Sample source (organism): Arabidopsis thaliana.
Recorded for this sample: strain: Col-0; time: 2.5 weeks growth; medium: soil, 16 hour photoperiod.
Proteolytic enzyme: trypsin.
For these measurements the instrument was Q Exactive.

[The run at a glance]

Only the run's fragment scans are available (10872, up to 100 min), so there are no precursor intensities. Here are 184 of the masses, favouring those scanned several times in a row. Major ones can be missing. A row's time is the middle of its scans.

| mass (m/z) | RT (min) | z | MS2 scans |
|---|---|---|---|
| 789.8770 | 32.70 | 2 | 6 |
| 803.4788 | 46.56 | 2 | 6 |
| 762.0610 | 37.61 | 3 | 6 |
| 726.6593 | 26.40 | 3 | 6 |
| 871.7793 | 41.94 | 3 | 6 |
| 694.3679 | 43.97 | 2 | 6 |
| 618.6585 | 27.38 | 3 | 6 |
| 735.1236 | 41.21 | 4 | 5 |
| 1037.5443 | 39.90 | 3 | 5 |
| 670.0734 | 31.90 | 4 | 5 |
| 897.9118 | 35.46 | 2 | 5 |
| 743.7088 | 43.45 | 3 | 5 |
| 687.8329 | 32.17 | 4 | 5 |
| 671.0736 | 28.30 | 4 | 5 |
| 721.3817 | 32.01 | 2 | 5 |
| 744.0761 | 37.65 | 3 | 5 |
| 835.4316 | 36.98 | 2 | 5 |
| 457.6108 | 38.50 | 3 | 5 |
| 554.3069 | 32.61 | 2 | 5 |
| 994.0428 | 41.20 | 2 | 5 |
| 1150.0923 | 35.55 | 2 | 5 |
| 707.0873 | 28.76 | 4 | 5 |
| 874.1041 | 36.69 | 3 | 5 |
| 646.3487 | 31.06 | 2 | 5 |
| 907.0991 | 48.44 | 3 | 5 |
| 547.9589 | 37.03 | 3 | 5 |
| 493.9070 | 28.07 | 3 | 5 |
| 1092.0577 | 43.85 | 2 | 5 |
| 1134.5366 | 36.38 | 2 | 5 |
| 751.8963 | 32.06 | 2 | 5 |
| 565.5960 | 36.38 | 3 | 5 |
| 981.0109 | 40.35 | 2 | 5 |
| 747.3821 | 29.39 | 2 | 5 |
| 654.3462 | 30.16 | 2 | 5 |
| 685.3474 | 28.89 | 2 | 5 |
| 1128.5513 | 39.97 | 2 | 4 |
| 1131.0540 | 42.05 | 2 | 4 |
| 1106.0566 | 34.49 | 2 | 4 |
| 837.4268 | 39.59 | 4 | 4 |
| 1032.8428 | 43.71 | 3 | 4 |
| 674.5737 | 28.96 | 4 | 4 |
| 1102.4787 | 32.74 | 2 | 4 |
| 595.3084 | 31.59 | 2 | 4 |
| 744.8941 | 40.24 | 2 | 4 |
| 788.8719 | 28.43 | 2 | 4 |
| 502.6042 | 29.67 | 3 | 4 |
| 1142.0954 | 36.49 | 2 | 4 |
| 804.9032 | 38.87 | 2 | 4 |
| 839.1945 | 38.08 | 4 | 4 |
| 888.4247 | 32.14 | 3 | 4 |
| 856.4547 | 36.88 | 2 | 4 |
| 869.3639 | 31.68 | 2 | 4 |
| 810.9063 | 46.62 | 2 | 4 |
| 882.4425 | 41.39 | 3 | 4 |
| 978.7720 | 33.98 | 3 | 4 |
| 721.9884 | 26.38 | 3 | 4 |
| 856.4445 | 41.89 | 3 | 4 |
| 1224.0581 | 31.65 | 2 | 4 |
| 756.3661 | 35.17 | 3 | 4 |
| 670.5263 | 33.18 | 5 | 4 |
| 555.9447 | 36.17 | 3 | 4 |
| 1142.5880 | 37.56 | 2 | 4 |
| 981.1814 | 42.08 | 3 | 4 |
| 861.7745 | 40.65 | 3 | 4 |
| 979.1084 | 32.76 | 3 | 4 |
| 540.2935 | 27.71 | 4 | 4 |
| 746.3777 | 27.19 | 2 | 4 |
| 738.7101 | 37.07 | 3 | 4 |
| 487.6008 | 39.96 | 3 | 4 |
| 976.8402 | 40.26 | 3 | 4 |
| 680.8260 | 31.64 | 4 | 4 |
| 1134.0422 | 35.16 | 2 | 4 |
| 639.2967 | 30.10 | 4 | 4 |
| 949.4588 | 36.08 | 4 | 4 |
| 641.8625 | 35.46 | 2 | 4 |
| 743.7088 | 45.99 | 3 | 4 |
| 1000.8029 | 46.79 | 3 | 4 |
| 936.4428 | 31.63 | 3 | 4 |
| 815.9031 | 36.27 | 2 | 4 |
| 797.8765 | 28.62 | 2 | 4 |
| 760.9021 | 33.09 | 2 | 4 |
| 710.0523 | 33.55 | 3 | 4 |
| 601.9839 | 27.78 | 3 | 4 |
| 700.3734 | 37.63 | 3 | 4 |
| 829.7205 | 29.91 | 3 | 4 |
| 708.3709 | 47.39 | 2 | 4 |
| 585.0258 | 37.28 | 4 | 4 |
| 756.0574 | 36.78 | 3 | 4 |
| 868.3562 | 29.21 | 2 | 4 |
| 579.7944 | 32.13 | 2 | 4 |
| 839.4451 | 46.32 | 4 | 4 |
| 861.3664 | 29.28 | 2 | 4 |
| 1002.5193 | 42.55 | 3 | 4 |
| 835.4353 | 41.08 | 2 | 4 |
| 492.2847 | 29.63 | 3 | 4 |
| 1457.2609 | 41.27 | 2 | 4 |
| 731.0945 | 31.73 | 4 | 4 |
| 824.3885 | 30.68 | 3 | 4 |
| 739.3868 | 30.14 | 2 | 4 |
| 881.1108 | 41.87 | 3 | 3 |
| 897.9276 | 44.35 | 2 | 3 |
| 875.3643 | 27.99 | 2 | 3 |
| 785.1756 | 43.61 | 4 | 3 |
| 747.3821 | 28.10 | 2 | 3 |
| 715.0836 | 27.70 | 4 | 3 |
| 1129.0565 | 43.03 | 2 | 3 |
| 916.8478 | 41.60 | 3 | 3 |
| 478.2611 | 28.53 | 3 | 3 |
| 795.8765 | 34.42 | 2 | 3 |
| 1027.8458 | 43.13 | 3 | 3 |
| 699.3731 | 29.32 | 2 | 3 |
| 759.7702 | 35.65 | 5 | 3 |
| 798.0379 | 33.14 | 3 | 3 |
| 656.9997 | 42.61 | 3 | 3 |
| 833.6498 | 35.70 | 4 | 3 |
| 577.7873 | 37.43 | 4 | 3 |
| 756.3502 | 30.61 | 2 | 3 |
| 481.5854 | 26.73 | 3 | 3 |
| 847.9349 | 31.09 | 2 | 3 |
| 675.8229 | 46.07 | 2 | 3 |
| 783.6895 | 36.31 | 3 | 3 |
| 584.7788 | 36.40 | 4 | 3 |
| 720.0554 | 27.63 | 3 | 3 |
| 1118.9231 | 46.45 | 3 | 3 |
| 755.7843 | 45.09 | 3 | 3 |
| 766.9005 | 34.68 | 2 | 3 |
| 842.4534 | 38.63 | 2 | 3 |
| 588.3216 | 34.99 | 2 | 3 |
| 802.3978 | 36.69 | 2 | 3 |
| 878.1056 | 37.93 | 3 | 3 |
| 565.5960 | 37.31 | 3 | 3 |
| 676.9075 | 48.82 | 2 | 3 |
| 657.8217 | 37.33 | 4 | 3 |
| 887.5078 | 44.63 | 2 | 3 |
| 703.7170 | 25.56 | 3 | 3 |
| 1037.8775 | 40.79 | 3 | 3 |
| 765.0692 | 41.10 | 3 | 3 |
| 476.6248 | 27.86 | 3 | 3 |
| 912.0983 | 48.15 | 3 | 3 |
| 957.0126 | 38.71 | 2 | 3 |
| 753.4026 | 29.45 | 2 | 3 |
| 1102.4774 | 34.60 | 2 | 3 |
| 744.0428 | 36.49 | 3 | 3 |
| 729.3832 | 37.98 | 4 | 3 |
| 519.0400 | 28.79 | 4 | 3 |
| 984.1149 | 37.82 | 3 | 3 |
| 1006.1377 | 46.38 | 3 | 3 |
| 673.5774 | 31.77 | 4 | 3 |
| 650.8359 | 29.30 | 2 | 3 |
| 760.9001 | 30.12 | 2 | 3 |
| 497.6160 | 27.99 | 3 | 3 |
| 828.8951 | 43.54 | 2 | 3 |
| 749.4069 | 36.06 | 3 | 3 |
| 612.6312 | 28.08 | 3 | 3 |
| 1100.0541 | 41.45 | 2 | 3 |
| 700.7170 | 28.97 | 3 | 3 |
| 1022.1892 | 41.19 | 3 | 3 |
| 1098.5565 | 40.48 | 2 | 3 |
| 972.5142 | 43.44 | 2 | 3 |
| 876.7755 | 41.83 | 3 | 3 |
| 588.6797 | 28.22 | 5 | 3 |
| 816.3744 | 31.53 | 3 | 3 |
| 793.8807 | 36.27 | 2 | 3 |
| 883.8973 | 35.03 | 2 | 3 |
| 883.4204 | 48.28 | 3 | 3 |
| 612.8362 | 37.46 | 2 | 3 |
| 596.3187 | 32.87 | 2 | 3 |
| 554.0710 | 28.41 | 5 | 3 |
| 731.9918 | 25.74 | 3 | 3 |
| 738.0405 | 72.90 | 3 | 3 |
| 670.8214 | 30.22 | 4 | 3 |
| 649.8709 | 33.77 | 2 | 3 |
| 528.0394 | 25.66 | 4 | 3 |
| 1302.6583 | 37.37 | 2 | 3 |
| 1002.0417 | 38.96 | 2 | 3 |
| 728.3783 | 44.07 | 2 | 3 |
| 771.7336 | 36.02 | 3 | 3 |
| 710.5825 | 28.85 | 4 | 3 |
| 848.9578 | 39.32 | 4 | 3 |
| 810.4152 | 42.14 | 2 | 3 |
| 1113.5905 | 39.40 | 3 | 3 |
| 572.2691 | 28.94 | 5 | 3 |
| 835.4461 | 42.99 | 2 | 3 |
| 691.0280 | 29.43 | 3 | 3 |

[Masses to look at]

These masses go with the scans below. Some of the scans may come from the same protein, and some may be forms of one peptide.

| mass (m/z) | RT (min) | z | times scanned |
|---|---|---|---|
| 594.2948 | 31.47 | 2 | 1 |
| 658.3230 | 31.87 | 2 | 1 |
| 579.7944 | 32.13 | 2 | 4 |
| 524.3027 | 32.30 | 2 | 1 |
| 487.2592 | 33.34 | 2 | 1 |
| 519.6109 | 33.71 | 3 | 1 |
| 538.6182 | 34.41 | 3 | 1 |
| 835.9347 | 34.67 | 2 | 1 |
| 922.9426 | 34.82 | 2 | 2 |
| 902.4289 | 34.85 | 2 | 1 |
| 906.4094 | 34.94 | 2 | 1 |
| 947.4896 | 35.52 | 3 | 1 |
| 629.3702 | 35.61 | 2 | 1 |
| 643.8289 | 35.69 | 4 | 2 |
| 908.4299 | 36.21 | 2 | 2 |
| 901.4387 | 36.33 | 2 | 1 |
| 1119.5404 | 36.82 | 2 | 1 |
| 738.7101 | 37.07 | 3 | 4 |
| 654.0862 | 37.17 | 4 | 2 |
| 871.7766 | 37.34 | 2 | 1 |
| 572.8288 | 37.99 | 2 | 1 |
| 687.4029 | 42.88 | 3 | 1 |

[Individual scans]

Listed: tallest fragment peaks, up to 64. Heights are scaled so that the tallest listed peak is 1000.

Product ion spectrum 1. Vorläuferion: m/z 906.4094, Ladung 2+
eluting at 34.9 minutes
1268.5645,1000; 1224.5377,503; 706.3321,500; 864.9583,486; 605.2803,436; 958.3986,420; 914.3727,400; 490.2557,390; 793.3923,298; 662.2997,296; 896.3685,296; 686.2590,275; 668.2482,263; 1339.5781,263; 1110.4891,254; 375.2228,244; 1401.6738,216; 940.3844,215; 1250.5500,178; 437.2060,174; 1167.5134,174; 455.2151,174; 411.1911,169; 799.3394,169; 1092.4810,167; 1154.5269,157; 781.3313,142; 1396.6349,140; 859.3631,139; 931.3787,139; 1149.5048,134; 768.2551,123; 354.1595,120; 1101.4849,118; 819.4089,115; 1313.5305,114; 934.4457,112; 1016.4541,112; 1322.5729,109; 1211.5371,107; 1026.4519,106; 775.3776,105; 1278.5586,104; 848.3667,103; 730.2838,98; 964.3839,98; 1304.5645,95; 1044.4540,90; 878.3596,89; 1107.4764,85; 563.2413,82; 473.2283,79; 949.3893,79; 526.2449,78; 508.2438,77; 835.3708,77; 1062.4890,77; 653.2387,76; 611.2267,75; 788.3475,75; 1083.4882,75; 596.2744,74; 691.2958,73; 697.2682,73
Plausible peptides:
#1 ELETAGGPVDLTDDLDK with an aluminium ion in place of three protons (+23.958 Da); the site is not settled - 90%
Protein: Plastid-lipid-associated protein 6, chloroplastic (PAP6, Q9LW57)
Peak identities: y3 (375.2228); y4 (490.2557); y5 (605.2803); y6 (706.3321); y7 (819.4089); y8 (958.3986); y10 (1154.5269); y11 (1211.5371); y12 (1268.5645); y13 (1339.5781); b4 (473.2283); b13 (1322.5729); y8-H2O (940.3844); y12-H2O (1250.5500); b3-H2O (354.1595); b4-H2O (455.2151); b5-H2O (526.2449); b13-H2O (1304.5645)

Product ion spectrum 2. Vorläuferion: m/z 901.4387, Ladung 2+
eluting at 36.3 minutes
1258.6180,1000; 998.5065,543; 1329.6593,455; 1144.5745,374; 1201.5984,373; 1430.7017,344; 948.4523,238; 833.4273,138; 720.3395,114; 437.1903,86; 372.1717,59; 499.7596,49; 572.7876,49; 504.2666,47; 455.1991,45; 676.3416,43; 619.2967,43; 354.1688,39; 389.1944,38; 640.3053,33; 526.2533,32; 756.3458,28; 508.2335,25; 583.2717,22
Plausible peptides: none found

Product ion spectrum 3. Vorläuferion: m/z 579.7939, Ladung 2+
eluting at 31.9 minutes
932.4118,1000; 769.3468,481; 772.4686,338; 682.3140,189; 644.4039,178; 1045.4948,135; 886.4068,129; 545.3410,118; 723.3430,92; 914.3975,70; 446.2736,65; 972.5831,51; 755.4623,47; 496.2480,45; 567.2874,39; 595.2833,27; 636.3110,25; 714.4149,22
Plausible peptides:
#1 LLYSS(fo)AFSSR - 75%
#2 LLYSSAFS(fo)SR - 5%
#3 LLYSSAFSS(fo)R - 5%
The site of the modification is ambiguous.
Protein: Plastid-lipid-associated protein 6, chloroplastic (PAP6, Q9LW57)
Peak identities, assuming the first: y4 (496.2480); y5 (567.2874); y6 (682.3140); y7 (769.3468); y8 (932.4118); y9 (1045.4948); y8-H2O (914.3975)

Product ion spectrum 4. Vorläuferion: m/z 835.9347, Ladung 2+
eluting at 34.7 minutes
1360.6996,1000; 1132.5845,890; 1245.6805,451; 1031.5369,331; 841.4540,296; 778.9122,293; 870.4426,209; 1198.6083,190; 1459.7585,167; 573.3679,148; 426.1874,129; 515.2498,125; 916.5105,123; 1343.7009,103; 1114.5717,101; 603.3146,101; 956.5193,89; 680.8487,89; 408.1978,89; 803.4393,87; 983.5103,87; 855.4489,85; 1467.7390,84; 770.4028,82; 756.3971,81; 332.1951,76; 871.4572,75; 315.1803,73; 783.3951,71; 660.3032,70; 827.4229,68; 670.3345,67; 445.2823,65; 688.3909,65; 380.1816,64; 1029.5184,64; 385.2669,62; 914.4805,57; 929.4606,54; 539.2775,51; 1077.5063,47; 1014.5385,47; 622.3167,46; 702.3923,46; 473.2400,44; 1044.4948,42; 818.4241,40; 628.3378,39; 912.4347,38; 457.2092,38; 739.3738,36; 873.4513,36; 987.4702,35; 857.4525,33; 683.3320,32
Plausible peptides:
#1 GGPVDLTDDLDKLQGK - 99%
Protein: Plastid-lipid-associated protein 6, chloroplastic (PAP6, Q9LW57)
Peak identities: y3 (332.1951); y4 (445.2823); y5 (573.3679); y6 (688.3909); y8 (916.5105); y9 (1031.5369); y10 (1132.5845); y11 (1245.6805); y12 (1360.6996); y12^2 (680.8487); y13 (1459.7585); y14^2 (778.9122); b6 (539.2775); b13^2 (670.3345); b14 (1467.7390); y10-H2O (1114.5717); y14-NH3^2 (770.4028); b7-H2O (622.3167); prec-NH3^2 (827.4229)

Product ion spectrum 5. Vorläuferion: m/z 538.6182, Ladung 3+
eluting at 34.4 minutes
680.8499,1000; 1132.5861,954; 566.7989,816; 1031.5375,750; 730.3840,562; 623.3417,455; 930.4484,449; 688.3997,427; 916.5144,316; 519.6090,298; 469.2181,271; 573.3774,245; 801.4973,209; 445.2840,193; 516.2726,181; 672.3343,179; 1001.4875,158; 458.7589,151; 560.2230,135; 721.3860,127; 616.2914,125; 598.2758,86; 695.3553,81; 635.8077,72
Against scan 4, the neutral mass is about 57.02 Da lighter. Shared peaks include that scan's y4, y5, y6, y8, y9, y10 and y12^2.
Plausible peptides:
#1 GPVDLTDDLDKLQGK - 99%
Protein: Plastid-lipid-associated protein 6, chloroplastic (PAP6, Q9LW57)
Peak identities: y4 (445.2840); y5 (573.3774); y6 (688.3997); y7 (801.4973); y8 (916.5144); y8^2 (458.7589); y9 (1031.5375); y9^2 (516.2726); y10 (1132.5861); y10^2 (566.7989); y11^2 (623.3417); y12^2 (680.8499); y13^2 (730.3840); y14^3 (519.6090); y12-NH3^2 (672.3343); y13-H2O^2 (721.3860)

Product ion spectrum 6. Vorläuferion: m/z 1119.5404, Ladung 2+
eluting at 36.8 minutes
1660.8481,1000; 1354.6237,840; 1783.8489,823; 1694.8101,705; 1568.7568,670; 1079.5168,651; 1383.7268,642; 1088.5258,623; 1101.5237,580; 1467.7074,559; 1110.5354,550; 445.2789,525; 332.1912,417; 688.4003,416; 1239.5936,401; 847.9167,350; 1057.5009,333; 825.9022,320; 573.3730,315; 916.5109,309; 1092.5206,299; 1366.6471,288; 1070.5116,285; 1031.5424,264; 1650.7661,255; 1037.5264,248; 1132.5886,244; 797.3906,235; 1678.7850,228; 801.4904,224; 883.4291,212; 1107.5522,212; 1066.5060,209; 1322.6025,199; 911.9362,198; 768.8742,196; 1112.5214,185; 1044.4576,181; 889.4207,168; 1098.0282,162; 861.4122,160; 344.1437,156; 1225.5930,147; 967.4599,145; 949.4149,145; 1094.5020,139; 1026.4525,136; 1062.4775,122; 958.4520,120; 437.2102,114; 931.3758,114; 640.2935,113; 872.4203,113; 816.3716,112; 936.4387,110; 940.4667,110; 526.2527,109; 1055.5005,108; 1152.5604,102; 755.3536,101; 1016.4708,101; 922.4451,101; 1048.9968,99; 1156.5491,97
Compared with scan 1, this peptide measures about 426.26 Da heavier. Moved by the same mass: scan 1's y3 to 801.4904 (y7 here), y4 to 916.5109 (y8 here), y5 to 1031.5424 (y9 here), y6 to 1132.5886 (y10 here), y12 to 1694.8101 (y16 here).
Plausible peptides:
#1 ELETAGGPVDLTDDLDKLQGK with an aluminium ion in place of three protons (+23.958 Da) (unlocalised) - 90%
Protein: Plastid-lipid-associated protein 6, chloroplastic (PAP6, Q9LW57)
Peak identities: y3 (332.1912); y4 (445.2789); y5 (573.3730); y6 (688.4003); y7 (801.4904); y8 (916.5109); y9 (1031.5424); y10 (1132.5886); y16 (1694.8101); y16^2 (847.9167); y17^2 (883.4291); b8 (755.3536); y12-H2O (1366.6471); b5-H2O (526.2527); b7-H2O (640.2935); prec-H2O^2 (1110.5354); internal-DDL (344.1437)

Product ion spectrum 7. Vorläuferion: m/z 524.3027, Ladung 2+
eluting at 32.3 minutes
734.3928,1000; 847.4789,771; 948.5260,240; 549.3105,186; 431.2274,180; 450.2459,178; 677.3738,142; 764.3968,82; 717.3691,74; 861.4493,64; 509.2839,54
Plausible peptides:
#1 VTLGQVFQR - 99%
Protein: Plastid-lipid-associated protein 6, chloroplastic (PAP6, Q9LW57)
Peak identities: y3 (450.2459); y4 (549.3105); y5 (677.3738); y6 (734.3928); y7 (847.4789); y8 (948.5260); y6-NH3 (717.3691)

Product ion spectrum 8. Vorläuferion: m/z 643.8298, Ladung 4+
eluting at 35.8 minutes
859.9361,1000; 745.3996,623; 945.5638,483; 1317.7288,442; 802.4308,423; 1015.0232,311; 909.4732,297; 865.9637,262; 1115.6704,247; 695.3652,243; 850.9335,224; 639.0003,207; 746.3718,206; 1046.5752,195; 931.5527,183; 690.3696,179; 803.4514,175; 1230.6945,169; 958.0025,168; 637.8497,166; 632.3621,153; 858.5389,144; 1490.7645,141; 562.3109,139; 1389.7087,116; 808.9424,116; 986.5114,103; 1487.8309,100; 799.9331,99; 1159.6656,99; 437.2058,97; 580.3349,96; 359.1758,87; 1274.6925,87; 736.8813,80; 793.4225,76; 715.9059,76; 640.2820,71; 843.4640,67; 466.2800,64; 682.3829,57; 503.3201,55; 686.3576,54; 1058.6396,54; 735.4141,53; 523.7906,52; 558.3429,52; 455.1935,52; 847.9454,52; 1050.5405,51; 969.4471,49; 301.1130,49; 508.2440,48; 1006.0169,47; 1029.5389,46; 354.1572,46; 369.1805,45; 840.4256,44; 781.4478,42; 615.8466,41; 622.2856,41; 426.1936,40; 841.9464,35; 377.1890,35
Plausible peptides:
#1 ELETAGGPVDLTDDLDKLQGKW(ox)R - 70%
Protein: Plastid-lipid-associated protein 6, chloroplastic (PAP6, Q9LW57), if the peptide is right
Peak identities: y2 (377.1890); y4 (562.3109); y5 (690.3696); y6 (803.4514); y7 (931.5527); y7^2 (466.2800); y8 (1046.5752); y8^2 (523.7906); y9 (1159.6656); y9^2 (580.3349); y10 (1274.6925); y10^2 (637.8497); y11 (1389.7087); y11^2 (695.3652); y12 (1490.7645); y13^2 (802.4308); y14^2 (859.9361); y15^2 (909.4732); y16^2 (958.0025); y16^3 (639.0003); y17^2 (986.5114); y18^2 (1015.0232); y19^2 (1050.5405); b10 (969.4471); b19^2 (1006.0169); y8-NH3 (1029.5389); y11-H2O^2 (686.3576); y12-H2O^2 (736.8813); y13-H2O^2 (793.4225); y14-H2O^2 (850.9335); b7-H2O (640.2820); internal-GPVD (369.1805)

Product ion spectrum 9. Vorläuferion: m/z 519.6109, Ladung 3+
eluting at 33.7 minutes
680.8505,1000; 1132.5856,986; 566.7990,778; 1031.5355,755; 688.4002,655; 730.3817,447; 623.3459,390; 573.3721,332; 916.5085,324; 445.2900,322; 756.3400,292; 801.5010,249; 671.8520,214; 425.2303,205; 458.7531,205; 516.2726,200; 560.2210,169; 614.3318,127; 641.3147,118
Compared with scan 5, the neutral mass is about 57.02 Da lighter. Recurring here: scan 5's y8^2, y9, y9^2, y10, y10^2, y11^2, y12^2 and y13^2.
Plausible peptides:
#1 PVDLTDDLDKLQGK - 99%
Protein: Plastid-lipid-associated protein 6, chloroplastic (PAP6, Q9LW57)
Peak identities: y5 (573.3721); y6 (688.4002); y8 (916.5085); y8^2 (458.7531); y9 (1031.5355); y9^2 (516.2726); y10 (1132.5856); y10^2 (566.7990); y11^2 (623.3459); y12^2 (680.8505); y13^2 (730.3817); b6 (641.3147); b7 (756.3400); y11-H2O^2 (614.3318); y12-H2O^2 (671.8520)

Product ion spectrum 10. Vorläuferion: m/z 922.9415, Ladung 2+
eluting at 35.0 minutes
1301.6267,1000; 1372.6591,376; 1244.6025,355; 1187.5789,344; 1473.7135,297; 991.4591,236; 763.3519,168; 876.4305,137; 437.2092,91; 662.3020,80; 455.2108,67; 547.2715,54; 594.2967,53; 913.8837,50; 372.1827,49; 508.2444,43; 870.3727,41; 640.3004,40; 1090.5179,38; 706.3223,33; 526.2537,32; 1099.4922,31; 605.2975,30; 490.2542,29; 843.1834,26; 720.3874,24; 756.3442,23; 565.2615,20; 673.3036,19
Plausible peptides:
#1 ELETAGGPVDLTDDLDK(cam) - 25%
#2 ELETAGGPVDLTDD(cam)LDK - 20%
#3 ELETAGGPVDLTDDLD(cam)K - 15%
#4 ELETAGGPVDLTD(cam)DLDK - 15%
The site of the modification is ambiguous.
Protein: Plastid-lipid-associated protein 6, chloroplastic (PAP6, Q9LW57), if the peptide is right
Peak identities, assuming the first: y4 (547.2715); y5 (662.3020); y6 (763.3519); y7 (876.4305); y8 (991.4591); y9 (1090.5179); y10 (1187.5789); y10^2 (594.2967); y11 (1244.6025); y12 (1301.6267); y13 (1372.6591); y14 (1473.7135); b3 (372.1827); b4-H2O (455.2108); b5-H2O (526.2537); b7-H2O (640.3004)

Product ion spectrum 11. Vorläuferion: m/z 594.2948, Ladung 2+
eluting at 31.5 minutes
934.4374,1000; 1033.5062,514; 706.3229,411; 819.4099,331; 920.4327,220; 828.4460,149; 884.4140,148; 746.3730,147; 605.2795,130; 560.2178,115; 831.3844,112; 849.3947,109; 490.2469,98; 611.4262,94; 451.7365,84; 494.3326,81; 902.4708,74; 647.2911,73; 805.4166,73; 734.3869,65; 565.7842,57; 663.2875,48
Relative to scan 5, this peptide measures about 426.26 Da lighter. Moved by the same mass: that scan's y8 to 490.2469 (y4 here), y9 to 605.2795 (y5 here), y10 to 706.3229 (y6 here).
Plausible peptides:
#1 GPVDLTDDLDK - 99%
Protein: Plastid-lipid-associated protein 6, chloroplastic (PAP6, Q9LW57)
Peak identities: y4 (490.2469); y5 (605.2795); y6 (706.3229); y7 (819.4099); y8 (934.4374); y9 (1033.5062); y10^2 (565.7842)

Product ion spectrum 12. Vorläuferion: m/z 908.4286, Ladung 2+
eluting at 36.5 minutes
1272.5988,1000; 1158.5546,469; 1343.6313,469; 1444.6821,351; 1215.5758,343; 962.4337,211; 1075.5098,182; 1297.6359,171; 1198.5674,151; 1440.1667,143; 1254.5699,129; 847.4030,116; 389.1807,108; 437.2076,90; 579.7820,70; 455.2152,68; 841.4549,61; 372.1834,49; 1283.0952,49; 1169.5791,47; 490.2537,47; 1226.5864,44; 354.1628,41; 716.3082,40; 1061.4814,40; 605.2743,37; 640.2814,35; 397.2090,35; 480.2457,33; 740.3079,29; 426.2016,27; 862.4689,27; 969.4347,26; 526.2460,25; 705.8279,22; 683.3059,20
Relative to scan 1, the neutral mass is about 4.04 Da heavier. Shared peaks include scan 1's y4 and y5. Shifted by that mass: scan 1's y8 to 962.4337, y10 to 1158.5546, y11 to 1215.5758, y12 to 1272.5988, y13 to 1343.6313.
Plausible peptides:
#1 ELETAGGPVDLT(fo)DDLDK - 90%
Protein: Plastid-lipid-associated protein 6, chloroplastic (PAP6, Q9LW57)
Peak identities: y4 (490.2537); y5 (605.2743); y7 (847.4030); y8 (962.4337); y10 (1158.5546); y10^2 (579.7820); y11 (1215.5758); y12 (1272.5988); y13 (1343.6313); y14 (1444.6821); b3 (372.1834); y6-H2O (716.3082); y11-NH3 (1198.5674); y12-H2O (1254.5699); b3-H2O (354.1628); b4-H2O (455.2152); b5-H2O (526.2460)

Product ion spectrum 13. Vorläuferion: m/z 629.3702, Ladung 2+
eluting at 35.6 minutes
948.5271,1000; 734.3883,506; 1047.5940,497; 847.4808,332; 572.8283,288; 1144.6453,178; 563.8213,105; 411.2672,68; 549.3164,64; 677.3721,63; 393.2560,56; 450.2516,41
Against scan 7, the neutral mass is about 210.13 Da heavier. The peaks in common include that scan's y3, y4, y5, y6, y7 and y8.
Plausible peptides:
#1 IPVTLGQVFQR - 99%
Protein: Plastid-lipid-associated protein 6, chloroplastic (PAP6, Q9LW57)
Peak identities: y3 (450.2516); y4 (549.3164); y5 (677.3721); y6 (734.3883); y7 (847.4808); y8 (948.5271); y9 (1047.5940); y10 (1144.6453); y10^2 (572.8283); b4 (411.2672); y10-H2O^2 (563.8213); b4-H2O (393.2560)

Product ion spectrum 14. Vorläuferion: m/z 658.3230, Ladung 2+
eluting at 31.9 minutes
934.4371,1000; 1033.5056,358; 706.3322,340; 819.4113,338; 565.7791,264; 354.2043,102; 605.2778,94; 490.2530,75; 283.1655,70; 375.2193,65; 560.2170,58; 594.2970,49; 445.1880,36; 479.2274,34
Relative to scan 11, this peptide measures about 128.06 Da heavier. Shared peaks include scan 11's y4, y5, y6, y7, y8, y9 and y10^2.
Plausible peptides:
#1 AGGPVDLTDDLDK - 99%
Protein: Plastid-lipid-associated protein 6, chloroplastic (PAP6, Q9LW57)
Peak identities: y3 (375.2193); y4 (490.2530); y5 (605.2778); y6 (706.3322); y7 (819.4113); y8 (934.4371); y9 (1033.5056); y10^2 (565.7791); y11^2 (594.2970); b6-H2O (479.2274)

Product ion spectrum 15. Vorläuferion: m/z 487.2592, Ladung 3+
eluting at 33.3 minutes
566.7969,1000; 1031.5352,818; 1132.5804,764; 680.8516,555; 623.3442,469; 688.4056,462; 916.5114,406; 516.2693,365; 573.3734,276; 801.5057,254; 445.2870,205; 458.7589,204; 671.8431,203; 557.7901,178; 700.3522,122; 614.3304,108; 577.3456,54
Compared with scan 9, this peptide measures about 97.06 Da lighter. Shared peaks include scan 9's y8, y8^2, y9, y9^2, y10, y10^2, y11^2 and y12^2.
Plausible peptides:
#1 VDLTDDLDKLQGK - 99%
Protein: Plastid-lipid-associated protein 6, chloroplastic (PAP6, Q9LW57)
Peak identities: y5 (573.3734); y6 (688.4056); y8 (916.5114); y8^2 (458.7589); y9 (1031.5352); y9^2 (516.2693); y10 (1132.5804); y10^2 (566.7969); y11^2 (623.3442); y12^2 (680.8516); y10-H2O^2 (557.7901); y11-H2O^2 (614.3304); y12-H2O^2 (671.8431)

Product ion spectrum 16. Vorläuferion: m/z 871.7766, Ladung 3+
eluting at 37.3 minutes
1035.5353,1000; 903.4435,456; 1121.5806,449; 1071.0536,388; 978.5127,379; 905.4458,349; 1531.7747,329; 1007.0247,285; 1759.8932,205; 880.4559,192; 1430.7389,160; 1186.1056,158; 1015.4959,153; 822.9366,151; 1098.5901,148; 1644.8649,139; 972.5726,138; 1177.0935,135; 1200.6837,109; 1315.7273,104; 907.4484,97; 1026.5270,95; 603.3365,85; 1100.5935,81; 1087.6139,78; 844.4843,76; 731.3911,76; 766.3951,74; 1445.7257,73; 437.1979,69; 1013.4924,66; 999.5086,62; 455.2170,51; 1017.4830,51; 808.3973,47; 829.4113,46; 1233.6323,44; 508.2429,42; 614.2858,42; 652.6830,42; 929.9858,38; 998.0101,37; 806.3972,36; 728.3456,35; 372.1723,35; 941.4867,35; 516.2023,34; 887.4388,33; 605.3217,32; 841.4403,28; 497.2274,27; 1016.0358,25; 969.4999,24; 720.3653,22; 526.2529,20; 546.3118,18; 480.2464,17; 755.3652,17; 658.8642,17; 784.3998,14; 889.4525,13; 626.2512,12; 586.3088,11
Compared with scan 6, this peptide measures about 375.24 Da heavier. The peaks in common include that scan's b8. Shifted by that mass, divided by the ion's charge: scan 6's y16^2 to 1035.5353 (y18^2 here), y17^2 to 1071.0536 (y19^2 here).
Plausible peptides:
#1 ELETAGGPVDLTDDLDKLQGK(cam)WR - 70%
Protein: Plastid-lipid-associated protein 6, chloroplastic (PAP6, Q9LW57), if the peptide is right
Peak identities: y3 (546.3118); y4 (603.3365); y5 (731.3911); y6 (844.4843); y7 (972.5726); y8 (1087.6139); y9 (1200.6837); y10 (1315.7273); y11 (1430.7389); y12 (1531.7747); y12^2 (766.3951); y13 (1644.8649); y13^2 (822.9366); y14 (1759.8932); y14^2 (880.4559); y15^2 (929.9858); y16^2 (978.5127); y17^2 (1007.0247); y18^2 (1035.5353); y19^2 (1071.0536); y20^2 (1121.5806); y21^2 (1186.1056); b3 (372.1723); b8 (755.3652); y4-NH3 (586.3088); y16-H2O^2 (969.4999); y17-H2O^2 (998.0101); y18-H2O^2 (1026.5270); y21-H2O^2 (1177.0935); y22-H2O^2 (1233.6323); b4-H2O (455.2170); b5-H2O (526.2529)

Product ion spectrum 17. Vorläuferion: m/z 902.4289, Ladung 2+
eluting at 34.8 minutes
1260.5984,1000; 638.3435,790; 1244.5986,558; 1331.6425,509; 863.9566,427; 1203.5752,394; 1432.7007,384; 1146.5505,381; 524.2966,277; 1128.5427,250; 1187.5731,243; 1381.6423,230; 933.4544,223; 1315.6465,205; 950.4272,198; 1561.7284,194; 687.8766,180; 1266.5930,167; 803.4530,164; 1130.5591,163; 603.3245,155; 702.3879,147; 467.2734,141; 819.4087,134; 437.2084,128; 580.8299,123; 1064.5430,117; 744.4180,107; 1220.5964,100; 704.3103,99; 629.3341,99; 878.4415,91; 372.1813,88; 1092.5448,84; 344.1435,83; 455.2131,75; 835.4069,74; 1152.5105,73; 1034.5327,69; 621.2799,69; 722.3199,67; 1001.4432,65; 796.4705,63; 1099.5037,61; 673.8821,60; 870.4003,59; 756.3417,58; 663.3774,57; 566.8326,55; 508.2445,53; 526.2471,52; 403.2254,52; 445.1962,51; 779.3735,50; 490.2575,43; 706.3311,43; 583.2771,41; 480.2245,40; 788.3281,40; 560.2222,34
Plausible peptides: unassigned

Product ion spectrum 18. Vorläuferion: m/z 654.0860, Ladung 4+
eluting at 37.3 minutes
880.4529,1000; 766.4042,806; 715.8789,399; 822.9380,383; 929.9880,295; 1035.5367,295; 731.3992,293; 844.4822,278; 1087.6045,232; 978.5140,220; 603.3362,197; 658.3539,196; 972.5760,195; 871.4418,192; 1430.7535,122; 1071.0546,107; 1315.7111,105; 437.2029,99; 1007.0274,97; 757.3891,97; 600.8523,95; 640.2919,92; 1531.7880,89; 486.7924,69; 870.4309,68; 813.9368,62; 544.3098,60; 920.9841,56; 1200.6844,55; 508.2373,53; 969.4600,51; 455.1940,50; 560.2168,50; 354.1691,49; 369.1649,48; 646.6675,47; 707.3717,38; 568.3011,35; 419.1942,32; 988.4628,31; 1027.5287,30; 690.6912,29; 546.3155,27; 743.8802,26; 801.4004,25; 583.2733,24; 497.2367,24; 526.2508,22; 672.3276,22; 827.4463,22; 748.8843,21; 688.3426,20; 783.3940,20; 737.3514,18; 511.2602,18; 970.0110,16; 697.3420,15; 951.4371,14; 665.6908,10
Plausible peptides:
#1 ELETAGGPVDLTDDLDKLQGK(cam)WR - 70%
Protein: Plastid-lipid-associated protein 6, chloroplastic (PAP6, Q9LW57), if the peptide is right
Peak identities: y3 (546.3155); y4 (603.3362); y5 (731.3992); y6 (844.4822); y7 (972.5760); y7^2 (486.7924); y8 (1087.6045); y8^2 (544.3098); y9 (1200.6844); y9^2 (600.8523); y10 (1315.7111); y10^2 (658.3539); y11 (1430.7535); y11^2 (715.8789); y12 (1531.7880); y12^2 (766.4042); y12^3 (511.2602); y13^2 (822.9380); y14^2 (880.4529); y15^2 (929.9880); y16^2 (978.5140); y17^2 (1007.0274); y18^2 (1035.5367); y18^3 (690.6912); y19^2 (1071.0546); b10 (969.4600); y6-NH3 (827.4463); y11-NH3^2 (707.3717); y12-H2O^2 (757.3891); y13-H2O^2 (813.9368); y14-H2O^2 (871.4418); y15-H2O^2 (920.9841); y16-NH3^2 (970.0110); b3-H2O (354.1691); b5-H2O (526.2508); b6-H2O (583.2733); b7-H2O (640.2919); b8-H2O (737.3514); b10-H2O (951.4371)

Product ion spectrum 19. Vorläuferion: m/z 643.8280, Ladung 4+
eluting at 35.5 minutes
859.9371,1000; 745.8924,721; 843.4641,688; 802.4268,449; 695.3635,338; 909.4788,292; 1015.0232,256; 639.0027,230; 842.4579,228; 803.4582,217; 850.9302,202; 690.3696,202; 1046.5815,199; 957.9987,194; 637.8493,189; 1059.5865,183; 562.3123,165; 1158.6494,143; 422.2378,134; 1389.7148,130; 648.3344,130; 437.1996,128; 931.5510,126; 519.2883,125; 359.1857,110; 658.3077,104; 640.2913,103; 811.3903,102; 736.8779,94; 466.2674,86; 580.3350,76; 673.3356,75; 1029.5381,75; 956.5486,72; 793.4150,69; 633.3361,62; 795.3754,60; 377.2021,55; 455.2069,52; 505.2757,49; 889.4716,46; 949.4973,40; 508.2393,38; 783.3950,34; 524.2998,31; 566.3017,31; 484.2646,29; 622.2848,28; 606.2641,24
Plausible peptides:
#1 ELETAGGPVDLTDDLDKLQGKW(ox)R - 75%
Protein: Plastid-lipid-associated protein 6, chloroplastic (PAP6, Q9LW57), if the peptide is right
Peak identities: y4 (562.3123); y5 (690.3696); y6 (803.4582); y7 (931.5510); y8 (1046.5815); y9^2 (580.3350); y10^2 (637.8493); y11 (1389.7148); y11^2 (695.3635); y12^2 (745.8924); y13^2 (802.4268); y14^2 (859.9371); y15^2 (909.4788); y16^2 (957.9987); y16^3 (639.0027); y18^2 (1015.0232); b7 (658.3077); y2-H2O (359.1857); y5-NH3 (673.3356); y8-NH3 (1029.5381); y12-H2O^2 (736.8779); y13-H2O^2 (793.4150); y14-H2O^2 (850.9302); y16-NH3^2 (949.4973); b7-H2O (640.2913)

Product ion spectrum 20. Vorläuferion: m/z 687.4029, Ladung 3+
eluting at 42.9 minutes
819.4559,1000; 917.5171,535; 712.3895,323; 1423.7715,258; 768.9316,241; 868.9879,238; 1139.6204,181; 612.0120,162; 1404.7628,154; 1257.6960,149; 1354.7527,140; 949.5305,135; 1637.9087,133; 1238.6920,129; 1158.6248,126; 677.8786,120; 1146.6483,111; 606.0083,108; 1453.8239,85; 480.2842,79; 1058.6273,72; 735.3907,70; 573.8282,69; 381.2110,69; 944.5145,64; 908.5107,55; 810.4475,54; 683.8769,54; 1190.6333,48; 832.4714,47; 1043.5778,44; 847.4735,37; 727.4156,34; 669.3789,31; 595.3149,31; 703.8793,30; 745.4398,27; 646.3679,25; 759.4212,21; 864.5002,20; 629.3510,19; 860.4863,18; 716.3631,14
Plausible peptides:
#1 LIPVTLGQVFQRIDVFSK - 99%
Protein: Plastid-lipid-associated protein 6, chloroplastic (PAP6, Q9LW57)
Peak identities: y3 (381.2110); y4 (480.2842); y5 (595.3149); y7 (864.5002); y9 (1139.6204); y10 (1238.6920); y11^2 (683.8769); y12 (1423.7715); y12^2 (712.3895); y13^2 (768.9316); y14 (1637.9087); y14^2 (819.4559); y15^2 (868.9879); y16^2 (917.5171); y16^3 (612.0120); y7-NH3 (847.4735); y12-NH3^2 (703.8793); y14-H2O^2 (810.4475); y15-NH3^2 (860.4863); y16-H2O^2 (908.5107)

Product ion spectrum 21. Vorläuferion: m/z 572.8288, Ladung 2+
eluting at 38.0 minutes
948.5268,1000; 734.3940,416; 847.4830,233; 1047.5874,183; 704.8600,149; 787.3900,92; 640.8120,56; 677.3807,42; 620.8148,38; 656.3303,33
Compared with scan 7, the neutral mass is about 97.05 Da heavier. Shared peaks include scan 7's y5, y6, y7 and y8.
Plausible peptides:
#1 PVTLGQVFQR - 99%
Protein: Plastid-lipid-associated protein 6, chloroplastic (PAP6, Q9LW57)
Peak identities: y5 (677.3807); y6 (734.3940); y7 (847.4830); y8 (948.5268); y9 (1047.5874)

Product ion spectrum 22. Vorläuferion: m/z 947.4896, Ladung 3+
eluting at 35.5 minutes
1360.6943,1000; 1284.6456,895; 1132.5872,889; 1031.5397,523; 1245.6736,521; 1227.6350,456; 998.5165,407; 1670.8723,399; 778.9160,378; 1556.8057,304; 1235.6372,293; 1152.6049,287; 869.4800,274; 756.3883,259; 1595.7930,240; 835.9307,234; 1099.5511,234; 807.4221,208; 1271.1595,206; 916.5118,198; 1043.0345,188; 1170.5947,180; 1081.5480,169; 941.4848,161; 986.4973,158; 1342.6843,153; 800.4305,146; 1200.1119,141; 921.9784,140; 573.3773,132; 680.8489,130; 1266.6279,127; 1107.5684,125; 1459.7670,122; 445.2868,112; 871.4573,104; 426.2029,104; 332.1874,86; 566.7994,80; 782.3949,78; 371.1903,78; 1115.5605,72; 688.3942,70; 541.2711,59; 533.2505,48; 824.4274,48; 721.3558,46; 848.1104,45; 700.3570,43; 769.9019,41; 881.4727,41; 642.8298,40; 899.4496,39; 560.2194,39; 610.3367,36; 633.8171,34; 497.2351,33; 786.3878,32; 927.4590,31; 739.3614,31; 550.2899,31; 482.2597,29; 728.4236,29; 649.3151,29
Compared with scan 4, the neutral mass is about 1169.59 Da heavier. Shared peaks include that scan's y8, y9, y10, y11, y12, y12^2, y13 and y14^2.
Plausible peptides:
#1 AEVAAK(cam)ELETAGGPVDLTDDLDKLQGK - 85%
Protein: Plastid-lipid-associated protein 6, chloroplastic (PAP6, Q9LW57)
Peak identities: y3 (332.1874); y5 (573.3773); y6 (688.3942); y8 (916.5118); y9 (1031.5397); y10 (1132.5872); y10^2 (566.7994); y11 (1245.6736); y12 (1360.6943); y12^2 (680.8489); y13 (1459.7670); y14 (1556.8057); y14^2 (778.9160); y15^2 (807.4221); y16 (1670.8723); y16^2 (835.9307); y17^2 (871.4573); y18^2 (921.9784); y19^2 (986.4973); y20^2 (1043.0345); y21^2 (1107.5684); y22^2 (1200.1119); y23^2 (1235.6372); y24^2 (1271.1595); b4 (371.1903); b7 (756.3883); b8 (869.4800); b9 (998.5165); b10 (1099.5511); b10^2 (550.2899); b11 (1170.5947); b12 (1227.6350); b13 (1284.6456); b13^2 (642.8298); b16 (1595.7930); y10-NH3 (1115.5605); y12-H2O (1342.6843); y14-H2O^2 (769.9019); b7-NH3 (739.3614); b10-H2O (1081.5480); b10-H2O^2 (541.2711); b11-H2O (1152.6049); b13-H2O (1266.6279); b13-H2O^2 (633.8171); prec-H2O^3 (941.4848)

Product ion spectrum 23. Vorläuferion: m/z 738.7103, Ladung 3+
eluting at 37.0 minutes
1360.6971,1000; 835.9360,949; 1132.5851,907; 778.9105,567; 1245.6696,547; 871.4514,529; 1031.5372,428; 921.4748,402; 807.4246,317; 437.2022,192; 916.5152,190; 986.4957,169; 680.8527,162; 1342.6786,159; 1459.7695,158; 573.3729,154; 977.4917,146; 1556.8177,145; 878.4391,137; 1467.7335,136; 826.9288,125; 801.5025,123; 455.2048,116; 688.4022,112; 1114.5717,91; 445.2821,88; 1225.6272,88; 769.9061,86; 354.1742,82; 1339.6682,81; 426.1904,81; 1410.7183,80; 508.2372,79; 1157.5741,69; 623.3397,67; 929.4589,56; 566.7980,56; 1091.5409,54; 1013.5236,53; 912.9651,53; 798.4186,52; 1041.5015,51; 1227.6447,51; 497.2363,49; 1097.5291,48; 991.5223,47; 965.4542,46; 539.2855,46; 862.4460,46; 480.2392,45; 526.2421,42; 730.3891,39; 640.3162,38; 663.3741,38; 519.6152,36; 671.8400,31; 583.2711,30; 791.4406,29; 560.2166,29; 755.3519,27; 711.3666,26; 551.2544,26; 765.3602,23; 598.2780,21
Relative to scan 6, this peptide measures about 23.96 Da lighter. Recurring here: that scan's b8, y4, y5, y6, y8, y9 and y10. Shifted by that mass, divided by the ion's charge: scan 6's y16^2 to 835.9360, y17^2 to 871.4514.
Plausible peptides:
#1 ELETAGGPVDLTDDLDKLQGK - 99%
Protein: Plastid-lipid-associated protein 6, chloroplastic (PAP6, Q9LW57)
Peak identities: y4 (445.2821); y5 (573.3729); y6 (688.4022); y8 (916.5152); y9 (1031.5372); y10 (1132.5851); y10^2 (566.7980); y11 (1245.6696); y11^2 (623.3397); y12 (1360.6971); y12^2 (680.8527); y13 (1459.7695); y13^2 (730.3891); y14 (1556.8177); y14^2 (778.9105); y15^2 (807.4246); y16^2 (835.9360); y17^2 (871.4514); y19^2 (986.4957); b8 (755.3519); y9-H2O (1013.5236); y10-H2O (1114.5717); y12-H2O (1342.6786); y12-H2O^2 (671.8400); y14-H2O^2 (769.9061); y15-H2O^2 (798.4186); y16-H2O^2 (826.9288); y17-H2O^2 (862.4460); y18-H2O^2 (912.9651); y19-H2O^2 (977.4917); b6-H2O (583.2711)
Apparently also in the isolation window: LGEHNIDVLEGNEQFINAAK, 3+, precursor 737.71. Ions: b5 (551.2544); y7 (791.4406); b8 (878.4391); b9 (991.5223)

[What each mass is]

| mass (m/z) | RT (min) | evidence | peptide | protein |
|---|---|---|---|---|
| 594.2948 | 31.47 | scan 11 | GPVDLTDDLDK | PAP6 |
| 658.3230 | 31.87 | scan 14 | AGGPVDLTDDLDK | PAP6 |
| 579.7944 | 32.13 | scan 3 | LLYSS(fo)AFSSR (site uncertain) | PAP6 |
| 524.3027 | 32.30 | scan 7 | VTLGQVFQR | PAP6 |
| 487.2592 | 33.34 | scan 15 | VDLTDDLDKLQGK | PAP6 |
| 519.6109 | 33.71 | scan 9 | PVDLTDDLDKLQGK | PAP6 |
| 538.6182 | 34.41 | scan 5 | GPVDLTDDLDKLQGK | PAP6 |
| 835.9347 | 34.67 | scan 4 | GGPVDLTDDLDKLQGK | PAP6 |
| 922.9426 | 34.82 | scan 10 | ELETAGGPVDLTDDLDK(cam) (only a guess) | PAP6, if the peptide is right |
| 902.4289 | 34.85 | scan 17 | unassigned | - |
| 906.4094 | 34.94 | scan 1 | ELETAGGPVDLTDDLDK plus an aluminium ion in place of three protons (+23.958 Da), site not determined | PAP6 |
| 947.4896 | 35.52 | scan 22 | AEVAAK(cam)ELETAGGPVDLTDDLDKLQGK | PAP6 |
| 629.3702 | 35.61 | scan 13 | IPVTLGQVFQR | PAP6 |
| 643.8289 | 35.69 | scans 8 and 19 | ELETAGGPVDLTDDLDKLQGKW(ox)R (uncertain) | PAP6, if the peptide is right |
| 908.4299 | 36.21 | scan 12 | ELETAGGPVDLT(fo)DDLDK | PAP6 |
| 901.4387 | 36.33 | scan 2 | unassigned | - |
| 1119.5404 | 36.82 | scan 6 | ELETAGGPVDLTDDLDKLQGK plus an aluminium ion in place of three protons (+23.958 Da), site not determined | PAP6 |
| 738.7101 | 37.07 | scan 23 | ELETAGGPVDLTDDLDKLQGK | PAP6 |
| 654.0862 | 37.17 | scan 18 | ELETAGGPVDLTDDLDKLQGK(cam)WR (uncertain) | PAP6, if the peptide is right |
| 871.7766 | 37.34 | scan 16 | ELETAGGPVDLTDDLDKLQGK(cam)WR (uncertain) | PAP6, if the peptide is right |
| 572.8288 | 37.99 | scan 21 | PVTLGQVFQR | PAP6 |
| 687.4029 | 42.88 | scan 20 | LIPVTLGQVFQRIDVFSK | PAP6 |

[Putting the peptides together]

- Scans 1, 3, 4, 5, 6, 7, 9, 11, 12, 13, 14, 15, 20, 21, 22 and 23: 14 peptides of Plastid-lipid-associated protein 6, chloroplastic (PAP6, Q9LW57). These scans cover residues 112-138, 141-150 and 164-181 of its 284 residues. Scans 8, 10, 16, 18 and 19 may belong here too.